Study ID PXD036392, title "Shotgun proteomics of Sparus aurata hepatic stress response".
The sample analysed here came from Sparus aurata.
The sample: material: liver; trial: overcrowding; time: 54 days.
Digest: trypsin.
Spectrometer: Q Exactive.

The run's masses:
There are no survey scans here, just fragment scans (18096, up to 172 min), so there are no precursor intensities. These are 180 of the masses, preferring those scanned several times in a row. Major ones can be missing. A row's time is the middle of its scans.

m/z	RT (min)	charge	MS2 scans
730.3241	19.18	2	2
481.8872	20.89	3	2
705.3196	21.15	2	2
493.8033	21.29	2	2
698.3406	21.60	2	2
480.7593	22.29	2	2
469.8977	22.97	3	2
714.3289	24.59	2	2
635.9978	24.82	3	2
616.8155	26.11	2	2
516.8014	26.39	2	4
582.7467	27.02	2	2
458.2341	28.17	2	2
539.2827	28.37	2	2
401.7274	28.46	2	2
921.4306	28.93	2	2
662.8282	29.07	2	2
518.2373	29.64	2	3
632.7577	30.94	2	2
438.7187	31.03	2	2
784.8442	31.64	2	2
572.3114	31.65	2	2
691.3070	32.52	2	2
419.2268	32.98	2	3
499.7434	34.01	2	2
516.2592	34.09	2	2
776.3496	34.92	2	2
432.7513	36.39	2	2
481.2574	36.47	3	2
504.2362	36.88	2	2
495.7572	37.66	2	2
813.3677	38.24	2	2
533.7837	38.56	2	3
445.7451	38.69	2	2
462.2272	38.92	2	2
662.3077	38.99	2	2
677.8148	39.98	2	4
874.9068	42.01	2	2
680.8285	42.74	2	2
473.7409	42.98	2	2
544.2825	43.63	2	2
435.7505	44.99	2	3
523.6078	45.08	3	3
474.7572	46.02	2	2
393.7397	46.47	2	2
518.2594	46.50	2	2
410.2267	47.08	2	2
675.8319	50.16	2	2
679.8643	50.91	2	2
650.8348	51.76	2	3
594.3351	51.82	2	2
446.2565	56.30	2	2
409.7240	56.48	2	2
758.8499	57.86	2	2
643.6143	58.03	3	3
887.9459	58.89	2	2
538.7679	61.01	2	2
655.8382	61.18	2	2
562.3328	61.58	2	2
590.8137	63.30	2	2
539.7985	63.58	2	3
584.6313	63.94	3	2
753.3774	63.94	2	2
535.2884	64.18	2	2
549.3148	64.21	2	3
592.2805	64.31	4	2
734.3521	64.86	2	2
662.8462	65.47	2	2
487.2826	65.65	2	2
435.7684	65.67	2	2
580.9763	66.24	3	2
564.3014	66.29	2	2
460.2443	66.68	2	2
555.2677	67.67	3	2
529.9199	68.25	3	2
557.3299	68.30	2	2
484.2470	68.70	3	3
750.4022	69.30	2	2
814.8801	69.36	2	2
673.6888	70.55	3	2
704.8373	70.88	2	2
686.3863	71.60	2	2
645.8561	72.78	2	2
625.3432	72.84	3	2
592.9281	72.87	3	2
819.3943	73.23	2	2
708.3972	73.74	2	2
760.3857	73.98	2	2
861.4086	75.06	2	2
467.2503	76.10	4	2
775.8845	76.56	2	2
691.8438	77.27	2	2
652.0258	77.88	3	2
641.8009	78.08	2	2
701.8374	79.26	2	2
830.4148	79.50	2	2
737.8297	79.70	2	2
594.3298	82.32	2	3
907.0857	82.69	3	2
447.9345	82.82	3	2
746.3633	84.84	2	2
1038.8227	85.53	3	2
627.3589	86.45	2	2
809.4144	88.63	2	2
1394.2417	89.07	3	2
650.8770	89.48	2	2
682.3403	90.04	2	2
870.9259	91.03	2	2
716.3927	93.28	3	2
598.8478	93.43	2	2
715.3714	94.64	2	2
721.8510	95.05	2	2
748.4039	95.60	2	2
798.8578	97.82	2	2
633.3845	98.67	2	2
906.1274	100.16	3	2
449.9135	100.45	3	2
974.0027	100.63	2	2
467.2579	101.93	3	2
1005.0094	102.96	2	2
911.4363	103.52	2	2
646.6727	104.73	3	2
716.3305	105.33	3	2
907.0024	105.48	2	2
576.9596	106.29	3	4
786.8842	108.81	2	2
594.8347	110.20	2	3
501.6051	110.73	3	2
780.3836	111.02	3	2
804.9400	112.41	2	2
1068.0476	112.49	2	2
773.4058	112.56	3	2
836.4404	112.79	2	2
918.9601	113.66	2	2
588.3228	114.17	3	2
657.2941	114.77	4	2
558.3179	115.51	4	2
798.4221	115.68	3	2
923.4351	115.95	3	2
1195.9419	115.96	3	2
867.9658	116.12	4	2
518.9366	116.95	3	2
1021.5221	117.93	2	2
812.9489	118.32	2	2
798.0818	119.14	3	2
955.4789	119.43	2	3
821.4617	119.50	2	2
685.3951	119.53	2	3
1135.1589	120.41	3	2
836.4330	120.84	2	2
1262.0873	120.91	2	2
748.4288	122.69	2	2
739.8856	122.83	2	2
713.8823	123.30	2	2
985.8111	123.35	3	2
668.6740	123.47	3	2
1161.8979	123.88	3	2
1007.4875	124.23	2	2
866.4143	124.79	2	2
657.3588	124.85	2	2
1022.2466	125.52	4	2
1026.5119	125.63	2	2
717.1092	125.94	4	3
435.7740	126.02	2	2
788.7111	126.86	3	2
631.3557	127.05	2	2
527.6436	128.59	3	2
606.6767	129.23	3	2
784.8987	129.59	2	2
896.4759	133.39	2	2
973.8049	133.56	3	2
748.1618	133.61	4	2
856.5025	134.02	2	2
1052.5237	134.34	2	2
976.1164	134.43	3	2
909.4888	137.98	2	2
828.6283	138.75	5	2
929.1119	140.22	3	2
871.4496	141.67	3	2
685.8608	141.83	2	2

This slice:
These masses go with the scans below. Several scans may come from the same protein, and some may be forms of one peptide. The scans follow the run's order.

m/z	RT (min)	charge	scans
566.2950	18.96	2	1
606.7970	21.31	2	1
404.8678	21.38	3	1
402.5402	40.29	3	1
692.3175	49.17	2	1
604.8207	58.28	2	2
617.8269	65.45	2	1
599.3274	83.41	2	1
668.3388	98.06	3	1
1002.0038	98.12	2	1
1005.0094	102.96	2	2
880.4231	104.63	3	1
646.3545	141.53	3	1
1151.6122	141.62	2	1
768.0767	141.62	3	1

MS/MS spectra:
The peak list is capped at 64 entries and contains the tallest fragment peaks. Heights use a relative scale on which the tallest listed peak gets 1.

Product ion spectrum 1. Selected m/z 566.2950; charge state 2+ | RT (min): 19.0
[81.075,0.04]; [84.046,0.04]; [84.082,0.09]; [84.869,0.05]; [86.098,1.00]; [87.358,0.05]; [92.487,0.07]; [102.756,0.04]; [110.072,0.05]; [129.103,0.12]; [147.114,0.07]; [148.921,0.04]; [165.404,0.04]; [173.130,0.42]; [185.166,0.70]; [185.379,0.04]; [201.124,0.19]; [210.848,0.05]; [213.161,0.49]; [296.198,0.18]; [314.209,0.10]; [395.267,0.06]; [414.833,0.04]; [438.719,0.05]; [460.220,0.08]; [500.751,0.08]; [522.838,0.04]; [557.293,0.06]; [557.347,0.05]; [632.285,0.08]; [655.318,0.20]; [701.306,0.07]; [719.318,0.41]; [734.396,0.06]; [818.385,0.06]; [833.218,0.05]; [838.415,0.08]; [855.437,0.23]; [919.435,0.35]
Leading candidate: IVTVSSM[Oxidation]NHK
Chance of being right: 99%
Source protein: Zgc:64106 (zgc:64106, A0A671U413)
Marked peaks:
| m/z | ion |
|---|---|
| 84.082 | imm. K-NH3 |
| 86.098 | imm. L/I |
| 110.072 | imm. H |
| 129.103 | y1-H2O |
| 147.114 | y1 |
| 173.130 | internal VT-CO |
| 185.166 | a2 |
| 201.124 | internal VT |
| 213.161 | b2 |
| 296.198 | b3-H2O |
| 314.209 | b3 |
| 395.267 | b4-H2O |
| 460.220 | y8²⁺ |
| 500.751 | y9-H2O²⁺ |
| 557.293 | precursor-H2O²⁺ |
| 632.285 | y5 |
| 655.318 | y6-CH4SO |
| 701.306 | y6-H2O |
| 719.318 | y6 |
| 818.385 | y7 |
| 855.437 | y8-CH4SO |
| 919.435 | y8 |

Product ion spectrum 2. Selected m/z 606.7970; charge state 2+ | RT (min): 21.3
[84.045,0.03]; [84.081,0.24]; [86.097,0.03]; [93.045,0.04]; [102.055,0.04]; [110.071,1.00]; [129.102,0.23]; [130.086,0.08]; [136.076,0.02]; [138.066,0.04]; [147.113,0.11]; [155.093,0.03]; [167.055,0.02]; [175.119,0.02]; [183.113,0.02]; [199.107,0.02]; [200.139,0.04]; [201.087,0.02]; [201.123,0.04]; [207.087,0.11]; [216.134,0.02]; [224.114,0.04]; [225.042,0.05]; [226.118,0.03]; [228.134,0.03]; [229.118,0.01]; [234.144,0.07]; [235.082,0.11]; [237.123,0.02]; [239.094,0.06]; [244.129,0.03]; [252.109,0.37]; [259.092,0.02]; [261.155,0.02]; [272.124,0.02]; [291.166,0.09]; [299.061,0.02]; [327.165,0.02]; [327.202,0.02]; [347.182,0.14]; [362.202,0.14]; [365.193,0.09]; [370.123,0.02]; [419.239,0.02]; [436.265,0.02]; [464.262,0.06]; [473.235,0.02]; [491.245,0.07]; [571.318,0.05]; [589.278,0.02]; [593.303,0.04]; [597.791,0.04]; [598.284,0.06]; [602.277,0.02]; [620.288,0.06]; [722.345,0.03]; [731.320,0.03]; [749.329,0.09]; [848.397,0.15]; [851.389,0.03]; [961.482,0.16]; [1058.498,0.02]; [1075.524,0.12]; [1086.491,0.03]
Leading candidate: HNLVEEEAGSK
Chance of being right: 99%
Source protein: Elastase 3 like (ela3l, A0A671XWU4)
Marked peaks:
| m/z | ion |
|---|---|
| 84.045 | imm. E-H2O |
| 84.081 | imm. K-NH3 |
| 86.097 | imm. L/I |
| 102.055 | imm. E |
| 110.071 | imm. H |
| 129.102 | y1-H2O |
| 130.086 | y1-NH3 |
| 147.113 | y1 |
| 200.139 | internal NL-CO |
| 201.087 | internal EA |
| 201.123 | internal VE-CO |
| 216.134 | y2-H2O |
| 224.114 | a2 |
| 228.134 | internal NL |
| 229.118 | internal VE |
| 234.144 | y2 |
| 235.082 | b2-NH3 |
| 237.123 | y5-H2O²⁺ |
| 252.109 | b2 |
| 259.092 | internal EE |
| 291.166 | y3 |
| 327.202 | internal NLV |
| 347.182 | b3-H2O |
| 362.202 | y4 |
| 365.193 | b3 |
| 436.265 | a4 |
| 464.262 | b4 |
| 473.235 | y5-H2O |
| 491.245 | y5 |
| 593.303 | b5 |
| 597.791 | precursor-H2O²⁺ |
| 598.284 | precursor-NH3²⁺ |
| 602.277 | y6-H2O |
| 620.288 | y6 |
| 722.345 | b6 |
| 731.320 | y7-H2O |
| 749.329 | y7 |
| 848.397 | y8 |
| 851.389 | b7 |
| 961.482 | y9 |
| 1058.498 | y10-NH3 |
| 1075.524 | y10 |

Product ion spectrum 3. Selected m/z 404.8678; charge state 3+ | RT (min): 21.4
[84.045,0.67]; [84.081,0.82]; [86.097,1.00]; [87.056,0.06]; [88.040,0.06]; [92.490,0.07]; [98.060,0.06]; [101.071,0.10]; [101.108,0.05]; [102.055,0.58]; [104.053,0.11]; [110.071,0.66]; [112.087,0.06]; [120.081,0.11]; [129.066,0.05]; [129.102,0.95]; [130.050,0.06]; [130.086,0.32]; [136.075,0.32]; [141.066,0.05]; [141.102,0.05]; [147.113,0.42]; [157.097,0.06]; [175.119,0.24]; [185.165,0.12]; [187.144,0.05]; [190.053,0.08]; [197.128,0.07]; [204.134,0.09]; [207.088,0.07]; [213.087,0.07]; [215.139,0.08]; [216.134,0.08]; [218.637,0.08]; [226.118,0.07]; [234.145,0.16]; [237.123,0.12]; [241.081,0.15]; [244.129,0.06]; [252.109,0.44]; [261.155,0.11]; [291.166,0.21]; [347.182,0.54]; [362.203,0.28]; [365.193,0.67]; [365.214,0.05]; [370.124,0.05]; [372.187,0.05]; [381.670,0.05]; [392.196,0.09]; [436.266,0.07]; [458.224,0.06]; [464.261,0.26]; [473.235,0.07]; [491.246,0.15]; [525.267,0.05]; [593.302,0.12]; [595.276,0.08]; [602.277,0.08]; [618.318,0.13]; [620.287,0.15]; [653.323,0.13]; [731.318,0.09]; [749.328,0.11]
Same neutral mass as scan 2, at another charge and at about the same time. Shared peaks include that scan's b5, y1, y2, y3, y4, y5, y6 and y7.
Leading candidate: HNLVEEEAGSK
Chance of being right: 99%
Source protein: Elastase 3 like (ela3l, A0A671XWU4)
Marked peaks:
| m/z | ion |
|---|---|
| 84.045 | imm. E-H2O |
| 84.081 | imm. K-NH3 |
| 86.097 | imm. L/I |
| 87.056 | imm. N |
| 101.071 | internal AG-CO |
| 101.108 | imm. K |
| 102.055 | imm. E |
| 110.071 | imm. H |
| 129.066 | internal AG |
| 129.102 | y1-H2O |
| 130.086 | y1-NH3 |
| 147.113 | y1 |
| 216.134 | y2-H2O |
| 234.145 | y2 |
| 237.123 | y5-H2O²⁺ |
| 252.109 | b2 |
| 291.166 | y3 |
| 347.182 | b3-H2O |
| 362.203 | y4 |
| 365.193 | b3 |
| 436.266 | a4 |
| 464.261 | b4 |
| 473.235 | y5-H2O |
| 491.246 | y5 |
| 593.302 | b5 |
| 602.277 | y6-H2O |
| 620.287 | y6 |
| 731.318 | y7-H2O |
| 749.328 | y7 |

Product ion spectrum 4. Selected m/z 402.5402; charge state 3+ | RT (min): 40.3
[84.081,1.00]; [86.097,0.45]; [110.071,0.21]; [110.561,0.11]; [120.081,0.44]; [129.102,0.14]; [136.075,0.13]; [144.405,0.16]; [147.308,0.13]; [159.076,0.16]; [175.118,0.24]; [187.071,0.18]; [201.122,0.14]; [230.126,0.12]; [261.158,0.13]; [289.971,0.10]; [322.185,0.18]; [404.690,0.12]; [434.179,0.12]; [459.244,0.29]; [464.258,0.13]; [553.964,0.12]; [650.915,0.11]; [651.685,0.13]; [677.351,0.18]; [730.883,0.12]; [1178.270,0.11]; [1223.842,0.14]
Leading candidate: KGEVDFAHFR
Chance of being right: 90%
Source protein: Zgc:64106 (zgc:64106, A0A671U413)
Marked peaks:
| m/z | ion |
|---|---|
| 84.081 | imm. K-NH3 |
| 110.071 | imm. H |
| 120.081 | imm. F |
| 175.118 | y1 |
| 230.126 | y3²⁺ |
| 322.185 | y2 |
| 459.244 | y3 |
| 677.351 | y5 |

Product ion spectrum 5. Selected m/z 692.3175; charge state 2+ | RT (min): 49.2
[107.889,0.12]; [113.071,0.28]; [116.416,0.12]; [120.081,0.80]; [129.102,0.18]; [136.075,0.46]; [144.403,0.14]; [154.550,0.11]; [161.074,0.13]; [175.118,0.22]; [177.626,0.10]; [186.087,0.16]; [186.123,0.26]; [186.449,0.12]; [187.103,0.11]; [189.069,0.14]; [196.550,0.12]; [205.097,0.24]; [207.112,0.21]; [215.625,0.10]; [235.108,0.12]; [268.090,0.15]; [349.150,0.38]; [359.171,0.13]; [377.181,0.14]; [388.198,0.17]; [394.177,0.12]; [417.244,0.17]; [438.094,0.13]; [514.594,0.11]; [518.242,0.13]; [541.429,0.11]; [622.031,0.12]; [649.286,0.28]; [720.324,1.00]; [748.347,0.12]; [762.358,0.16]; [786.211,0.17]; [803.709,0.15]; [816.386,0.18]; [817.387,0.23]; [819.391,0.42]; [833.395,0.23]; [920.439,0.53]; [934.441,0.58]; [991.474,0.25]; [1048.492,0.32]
Leading candidate: GMFGATVANSGSER
Chance of being right: 99%
Source protein: Acyl-coenzyme A oxidase (ACOX3, A0A671WKM5)
Marked peaks:
| m/z | ion |
|---|---|
| 120.081 | imm. F |
| 161.074 | a2 |
| 175.118 | y1 |
| 189.069 | b2 |
| 377.181 | internal FGAT |
| 649.286 | y6 |
| 720.324 | y7 |
| 819.391 | y8 |
| 920.439 | y9 |
| 991.474 | y10 |
| 1048.492 | y11 |

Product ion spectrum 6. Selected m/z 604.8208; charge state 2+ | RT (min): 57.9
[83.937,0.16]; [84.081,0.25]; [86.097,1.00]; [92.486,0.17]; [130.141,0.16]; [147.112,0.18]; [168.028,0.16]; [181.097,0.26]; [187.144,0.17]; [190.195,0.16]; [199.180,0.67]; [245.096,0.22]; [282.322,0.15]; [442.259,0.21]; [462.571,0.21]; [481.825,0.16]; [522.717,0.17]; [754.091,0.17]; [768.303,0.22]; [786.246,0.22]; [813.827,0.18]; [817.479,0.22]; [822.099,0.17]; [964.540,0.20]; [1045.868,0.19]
Leading candidate: PM[Oxidation]FVVSTNVAK
Chance of being right: 90%
Source protein: Macrophage migration inhibitory factor (MIF, A0A671UYP2)
Marked peaks:
| m/z | ion |
|---|---|
| 84.081 | imm. K-NH3 |
| 147.112 | y1 |
| 181.097 | b2-CH4SO |
| 245.096 | b2 |
| 817.479 | y8 |
| 964.540 | y9 |

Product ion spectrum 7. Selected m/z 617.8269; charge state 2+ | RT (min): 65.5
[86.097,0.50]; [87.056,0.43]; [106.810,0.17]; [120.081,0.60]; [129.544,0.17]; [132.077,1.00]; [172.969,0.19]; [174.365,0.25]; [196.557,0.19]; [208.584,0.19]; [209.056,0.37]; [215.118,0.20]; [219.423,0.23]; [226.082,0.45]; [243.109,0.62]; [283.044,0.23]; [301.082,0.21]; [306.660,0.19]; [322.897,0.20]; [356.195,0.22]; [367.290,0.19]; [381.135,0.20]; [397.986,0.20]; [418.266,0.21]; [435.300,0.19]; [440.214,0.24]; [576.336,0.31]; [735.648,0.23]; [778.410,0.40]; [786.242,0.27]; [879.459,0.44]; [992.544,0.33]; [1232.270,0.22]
Leading candidate: NQLTAMSASLAK
Chance of being right: 90%
Source protein: Eukaryotic translation initiation factor 3 subunit A (EIF3A, A0A671XTV4)
Marked peaks:
| m/z | ion |
|---|---|
| 86.097 | imm. L/I |
| 87.056 | a1 |
| 226.082 | b2-NH3 |
| 243.109 | b2 |
| 356.195 | b3 |
| 418.266 | y4 |
| 440.214 | b4-NH3 |
| 576.336 | y6 |
| 778.410 | y8 |
| 879.459 | y9 |
| 992.544 | y10 |

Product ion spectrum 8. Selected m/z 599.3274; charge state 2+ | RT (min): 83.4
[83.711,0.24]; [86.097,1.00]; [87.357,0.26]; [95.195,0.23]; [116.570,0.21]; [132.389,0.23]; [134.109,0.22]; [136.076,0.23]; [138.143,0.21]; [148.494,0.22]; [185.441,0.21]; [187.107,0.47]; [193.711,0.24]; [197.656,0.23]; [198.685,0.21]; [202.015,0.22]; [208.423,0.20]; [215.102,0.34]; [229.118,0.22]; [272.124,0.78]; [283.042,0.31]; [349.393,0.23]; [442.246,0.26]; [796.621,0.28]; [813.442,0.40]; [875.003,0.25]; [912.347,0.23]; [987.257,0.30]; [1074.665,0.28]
Leading candidate: DVGLPNIEAAAK
Chance of being right: 90%
Source protein: Solute carrier family 37 member 4a (SLC37A4, A0A671V2D0)
Marked peaks:
| m/z | ion |
|---|---|
| 86.097 | imm. L/I |
| 187.107 | a2 |
| 215.102 | b2 |
| 272.124 | b3 |
| 813.442 | y8 |

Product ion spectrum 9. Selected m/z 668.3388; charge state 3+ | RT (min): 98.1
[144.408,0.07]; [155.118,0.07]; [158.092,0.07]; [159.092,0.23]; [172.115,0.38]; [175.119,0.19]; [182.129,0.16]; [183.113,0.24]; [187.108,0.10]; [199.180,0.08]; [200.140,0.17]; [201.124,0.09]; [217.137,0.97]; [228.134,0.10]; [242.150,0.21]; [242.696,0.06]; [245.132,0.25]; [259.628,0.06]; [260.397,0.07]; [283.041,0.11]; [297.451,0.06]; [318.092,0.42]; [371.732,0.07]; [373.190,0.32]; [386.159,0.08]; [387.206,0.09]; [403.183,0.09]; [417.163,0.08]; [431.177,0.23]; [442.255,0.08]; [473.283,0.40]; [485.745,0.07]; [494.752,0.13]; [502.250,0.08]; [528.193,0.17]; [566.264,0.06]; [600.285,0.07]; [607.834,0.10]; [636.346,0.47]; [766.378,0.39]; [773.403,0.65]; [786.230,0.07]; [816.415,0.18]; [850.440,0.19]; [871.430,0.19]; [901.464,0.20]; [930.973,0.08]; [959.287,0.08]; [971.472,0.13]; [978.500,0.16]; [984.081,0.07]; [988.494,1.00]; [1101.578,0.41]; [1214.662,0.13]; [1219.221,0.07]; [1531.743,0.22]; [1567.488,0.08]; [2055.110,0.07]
Leading candidate: MLQVSDDLLSQHYGQLR
Chance of being right: 99%
Source protein: Nucleoside diphosphate kinase (NME4, A0A671W9T0)
Marked peaks:
| m/z | ion |
|---|---|
| 158.092 | y1-NH3 |
| 175.119 | y1 |
| 183.113 | internal LS-H2O |
| 187.108 | internal VS |
| 200.140 | internal QV-CO |
| 201.124 | internal LS |
| 217.137 | a2 |
| 228.134 | internal QV |
| 242.150 | internal LQ |
| 245.132 | b2 |
| 318.092 | internal SDD |
| 373.190 | b3 |
| 387.206 | y6²⁺ |
| 417.163 | internal VSDD |
| 431.177 | internal SDDL |
| 473.283 | y4 |
| 485.745 | y8-H2O²⁺ |
| 494.752 | y8²⁺ |
| 607.834 | y10²⁺ |
| 636.346 | y5 |
| 766.378 | y13²⁺ |
| 773.403 | y6 |
| 871.430 | y15-NH3²⁺ |
| 901.464 | y7 |
| 971.472 | y8-NH3 |
| 988.494 | y8 |
| 1101.578 | y9 |
| 1214.662 | y10 |
| 1531.743 | y13 |

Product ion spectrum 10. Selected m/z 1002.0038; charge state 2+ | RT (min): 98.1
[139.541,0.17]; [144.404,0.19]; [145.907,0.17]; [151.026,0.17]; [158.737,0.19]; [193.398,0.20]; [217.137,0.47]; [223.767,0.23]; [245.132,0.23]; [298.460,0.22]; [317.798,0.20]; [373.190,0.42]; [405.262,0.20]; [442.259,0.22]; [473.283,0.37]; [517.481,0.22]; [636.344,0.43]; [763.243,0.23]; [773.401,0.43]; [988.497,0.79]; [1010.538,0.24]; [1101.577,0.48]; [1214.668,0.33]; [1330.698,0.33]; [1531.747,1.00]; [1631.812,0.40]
The same neutral mass as scan 9, in a different charge state and at about the same time. Shared peaks include that scan's b3, y4, y5, y6, y8, y9, y10 and y13.
Leading candidate: MLQVSDDLLSQHYGQLR
Chance of being right: 99%
Source protein: Nucleoside diphosphate kinase (NME4, A0A671W9T0)
Marked peaks:
| m/z | ion |
|---|---|
| 217.137 | a2 |
| 245.132 | b2 |
| 373.190 | b3 |
| 473.283 | y4 |
| 636.344 | y5 |
| 773.401 | y6 |
| 988.497 | y8 |
| 1101.577 | y9 |
| 1214.668 | y10 |
| 1531.747 | y13 |

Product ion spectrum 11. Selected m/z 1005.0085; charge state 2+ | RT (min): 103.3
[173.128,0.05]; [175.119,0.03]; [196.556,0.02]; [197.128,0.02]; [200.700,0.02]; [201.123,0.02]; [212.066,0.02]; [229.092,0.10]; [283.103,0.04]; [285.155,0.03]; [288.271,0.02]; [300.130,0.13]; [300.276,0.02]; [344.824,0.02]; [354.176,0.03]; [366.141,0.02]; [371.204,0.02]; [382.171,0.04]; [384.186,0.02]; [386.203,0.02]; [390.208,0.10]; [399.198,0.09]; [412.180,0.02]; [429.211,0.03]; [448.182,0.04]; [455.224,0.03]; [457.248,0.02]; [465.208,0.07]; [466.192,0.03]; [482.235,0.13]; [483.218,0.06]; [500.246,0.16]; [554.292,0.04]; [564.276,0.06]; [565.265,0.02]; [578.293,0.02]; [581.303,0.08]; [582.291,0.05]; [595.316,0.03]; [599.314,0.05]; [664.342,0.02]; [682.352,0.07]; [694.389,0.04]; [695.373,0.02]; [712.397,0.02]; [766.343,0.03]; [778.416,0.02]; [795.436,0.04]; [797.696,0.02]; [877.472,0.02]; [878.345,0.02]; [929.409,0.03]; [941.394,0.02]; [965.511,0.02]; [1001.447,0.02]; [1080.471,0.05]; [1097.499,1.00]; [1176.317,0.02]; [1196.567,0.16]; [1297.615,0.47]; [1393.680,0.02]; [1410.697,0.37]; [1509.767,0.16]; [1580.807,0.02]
Leading candidate: TVNNAVITVPAYFNDSQR
Chance of being right: 99%
Source protein: Heat shock protein 8 (HSPA8, A0A671U983)
Marked peaks:
| m/z | ion |
|---|---|
| 173.128 | a2 |
| 175.119 | y1 |
| 197.128 | internal VP |
| 201.123 | b2 |
| 229.092 | internal NN |
| 285.155 | internal NAV |
| 300.130 | internal NNA |
| 390.208 | y3 |
| 399.198 | internal VNNA |
| 412.180 | b4-NH3 |
| 429.211 | b4 |
| 482.235 | b5-H2O |
| 483.218 | b5-NH3 |
| 500.246 | b5 |
| 581.303 | b6-H2O |
| 582.291 | b6-NH3 |
| 599.314 | b6 |
| 694.389 | b7-H2O |
| 695.373 | b7-NH3 |
| 712.397 | b7 |
| 766.343 | y6 |
| 795.436 | b8-H2O |
| 929.409 | y7 |
| 1080.471 | y9-NH3 |
| 1097.499 | y9 |
| 1196.567 | y10 |
| 1297.615 | y11 |
| 1393.680 | y12-NH3 |
| 1410.697 | y12 |
| 1509.767 | y13 |
| 1580.807 | y14 |

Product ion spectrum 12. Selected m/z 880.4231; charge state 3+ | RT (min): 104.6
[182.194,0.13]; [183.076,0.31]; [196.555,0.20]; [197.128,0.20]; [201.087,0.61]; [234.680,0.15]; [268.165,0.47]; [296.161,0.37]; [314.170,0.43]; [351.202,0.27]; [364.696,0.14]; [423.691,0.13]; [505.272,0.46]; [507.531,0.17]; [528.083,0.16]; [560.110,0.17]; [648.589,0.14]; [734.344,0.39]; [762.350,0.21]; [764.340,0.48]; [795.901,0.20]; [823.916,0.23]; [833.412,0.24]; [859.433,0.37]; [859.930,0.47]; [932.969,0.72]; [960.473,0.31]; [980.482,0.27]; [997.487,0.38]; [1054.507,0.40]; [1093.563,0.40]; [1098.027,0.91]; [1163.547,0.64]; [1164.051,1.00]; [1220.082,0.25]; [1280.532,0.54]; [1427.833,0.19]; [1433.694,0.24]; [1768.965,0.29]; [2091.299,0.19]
Leading candidate: EALMSNEFAGRPQDLFVNDTTQR
Chance of being right: 99%
Source protein: Cytochrome P450 2F2-like (LOC115585903, A0A671VJE1)
Marked peaks:
| m/z | ion |
|---|---|
| 183.076 | b2-H2O |
| 201.087 | b2 |
| 296.161 | b3-H2O |
| 314.170 | b3 |
| 505.272 | y4 |
| 734.344 | y6 |
| 823.916 | y14²⁺ |
| 833.412 | y7 |
| 859.433 | y15²⁺ |
| 859.930 | y15²⁺ iso1 |
| 932.969 | y16²⁺ |
| 980.482 | y8 |
| 997.487 | y17²⁺ |
| 1054.507 | y18²⁺ |
| 1093.563 | y9 |
| 1098.027 | y19²⁺ |
| 1163.547 | y20²⁺ |
| 1164.051 | y20²⁺ iso1 |
| 1220.082 | y21²⁺ |
| 1433.694 | y12 |

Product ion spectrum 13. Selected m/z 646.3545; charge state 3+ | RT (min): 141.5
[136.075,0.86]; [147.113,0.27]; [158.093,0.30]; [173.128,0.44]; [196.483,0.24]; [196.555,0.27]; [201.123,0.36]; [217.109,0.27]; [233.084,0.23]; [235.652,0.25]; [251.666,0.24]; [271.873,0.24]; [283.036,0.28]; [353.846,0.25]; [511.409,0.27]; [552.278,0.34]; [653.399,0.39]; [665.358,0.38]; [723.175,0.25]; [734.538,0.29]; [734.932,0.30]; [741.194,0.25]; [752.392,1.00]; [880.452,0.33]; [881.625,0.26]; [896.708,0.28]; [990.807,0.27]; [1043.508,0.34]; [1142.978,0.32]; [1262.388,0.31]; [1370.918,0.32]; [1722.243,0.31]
Leading candidate: LLQQVAQIYQSIEFTR
Chance of being right: 90%
Source protein: Eukaryotic translation initiation factor 3 subunit A (EIF3A, A0A671XTV4)
Marked peaks:
| m/z | ion |
|---|---|
| 136.075 | imm. Y |
| 158.093 | y1-NH3 |
| 552.278 | y4 |
| 653.399 | b6 |
| 665.358 | y5 |
| 752.392 | y6 |
| 880.452 | y7 |
| 1043.508 | y8 |

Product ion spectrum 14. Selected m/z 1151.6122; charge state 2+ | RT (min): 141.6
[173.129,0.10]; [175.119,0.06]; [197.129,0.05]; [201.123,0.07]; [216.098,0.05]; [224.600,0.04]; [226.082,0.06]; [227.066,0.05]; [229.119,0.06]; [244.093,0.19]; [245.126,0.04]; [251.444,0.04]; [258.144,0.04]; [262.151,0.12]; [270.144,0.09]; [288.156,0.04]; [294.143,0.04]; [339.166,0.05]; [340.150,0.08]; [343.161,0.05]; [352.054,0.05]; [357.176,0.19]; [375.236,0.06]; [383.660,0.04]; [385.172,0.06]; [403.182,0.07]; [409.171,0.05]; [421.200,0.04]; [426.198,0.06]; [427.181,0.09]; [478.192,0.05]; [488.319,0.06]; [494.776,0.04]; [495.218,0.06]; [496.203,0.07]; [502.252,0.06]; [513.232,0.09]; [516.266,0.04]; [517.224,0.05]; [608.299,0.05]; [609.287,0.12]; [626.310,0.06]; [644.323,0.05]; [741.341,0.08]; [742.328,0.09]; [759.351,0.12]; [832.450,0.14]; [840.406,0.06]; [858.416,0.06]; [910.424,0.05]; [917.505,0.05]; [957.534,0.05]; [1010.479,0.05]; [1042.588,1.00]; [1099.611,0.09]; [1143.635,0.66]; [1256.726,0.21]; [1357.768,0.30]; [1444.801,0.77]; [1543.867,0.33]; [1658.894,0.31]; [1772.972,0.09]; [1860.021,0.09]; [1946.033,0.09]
Leading candidate: QDLSSLDVSTLTPLSQEIISR
Chance of being right: 99%
Source protein: protein-synthesizing GTPase (EIF2S3B, A0A671XBB7)
Marked peaks:
| m/z | ion |
|---|---|
| 173.129 | internal LS-CO |
| 175.119 | y1 |
| 201.123 | internal LS |
| 216.098 | a2 |
| 226.082 | b2-H2O |
| 227.066 | b2-NH3 |
| 229.119 | internal DL |
| 244.093 | b2 |
| 245.126 | y2-NH3 |
| 262.151 | y2 |
| 270.144 | internal LSS-H2O |
| 288.156 | internal LSS |
| 339.166 | b3-H2O |
| 340.150 | b3-NH3 |
| 357.176 | b3 |
| 375.236 | y3 |
| 403.182 | internal DLSS |
| 426.198 | b4-H2O |
| 427.181 | b4-NH3 |
| 488.319 | y4 |
| 513.232 | b5-H2O |
| 626.310 | b6-H2O |
| 644.323 | b6 |
| 741.341 | b7-H2O |
| 742.328 | b7-NH3 |
| 759.351 | b7 |
| 832.450 | y7 |
| 840.406 | b8-H2O |
| 858.416 | b8 |
| 1042.588 | y9 |
| 1143.635 | y10 |
| 1256.726 | y11 |
| 1357.768 | y12 |
| 1444.801 | y13 |
| 1543.867 | y14 |
| 1658.894 | y15 |
| 1946.033 | y18 |

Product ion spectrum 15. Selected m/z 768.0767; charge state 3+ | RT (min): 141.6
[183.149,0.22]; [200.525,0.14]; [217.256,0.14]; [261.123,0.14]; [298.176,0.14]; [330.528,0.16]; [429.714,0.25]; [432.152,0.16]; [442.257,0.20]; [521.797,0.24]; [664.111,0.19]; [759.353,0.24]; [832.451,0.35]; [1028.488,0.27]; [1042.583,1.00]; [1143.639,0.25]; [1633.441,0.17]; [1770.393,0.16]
The same neutral mass as scan 14, at another charge and at about the same time. The peaks in common include that scan's b7, y7, y9 and y10.
Leading candidate: QDLSSLDVSTLTPLSQEIISR
Chance of being right: 60%
Source protein: protein-synthesizing GTPase (EIF2S3B, A0A671XBB7), if the peptide is right
Marked peaks:
| m/z | ion |
|---|---|
| 298.176 | internal PLS |
| 521.797 | y9²⁺ |
| 759.353 | b7 |
| 832.451 | y7 |
| 1028.488 | b10-H2O |
| 1042.583 | y9 |
| 1143.639 | y10 |

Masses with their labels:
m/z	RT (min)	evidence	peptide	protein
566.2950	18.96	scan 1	IVTVSSM[Oxidation]NHK	Zgc:64106 (A0A671U413)
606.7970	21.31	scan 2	HNLVEEEAGSK	ela3l
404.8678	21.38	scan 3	HNLVEEEAGSK	ela3l
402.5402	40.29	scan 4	KGEVDFAHFR	Zgc:64106 (A0A671U413)
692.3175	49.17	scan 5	GMFGATVANSGSER	ACOX3
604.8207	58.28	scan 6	PM[Oxidation]FVVSTNVAK	MIF
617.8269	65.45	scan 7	NQLTAMSASLAK	EIF3A
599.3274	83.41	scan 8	DVGLPNIEAAAK	SLC37A4
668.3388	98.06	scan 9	MLQVSDDLLSQHYGQLR	NME4
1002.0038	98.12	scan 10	MLQVSDDLLSQHYGQLR	NME4
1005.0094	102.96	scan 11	TVNNAVITVPAYFNDSQR	HSPA8
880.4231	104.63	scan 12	EALMSNEFAGRPQDLFVNDTTQR	Cytochrome P450 2F2-like (A0A671VJE1)
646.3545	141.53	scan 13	LLQQVAQIYQSIEFTR	EIF3A
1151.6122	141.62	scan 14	QDLSSLDVSTLTPLSQEIISR	EIF2S3B
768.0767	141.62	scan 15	QDLSSLDVSTLTPLSQEIISR (uncertain)	EIF2S3B, if the peptide is right

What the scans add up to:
- Scans 1 and 4: 2 peptides of Zgc:64106 (zgc:64106, A0A671U413). These scans cover residues 173-192 of its 321 residues.
- Scans 7 and 13: 2 peptides of Eukaryotic translation initiation factor 3 subunit A (EIF3A, A0A671XTV4). These scans cover residues 439-454 and 521-532 of its 1231 residues.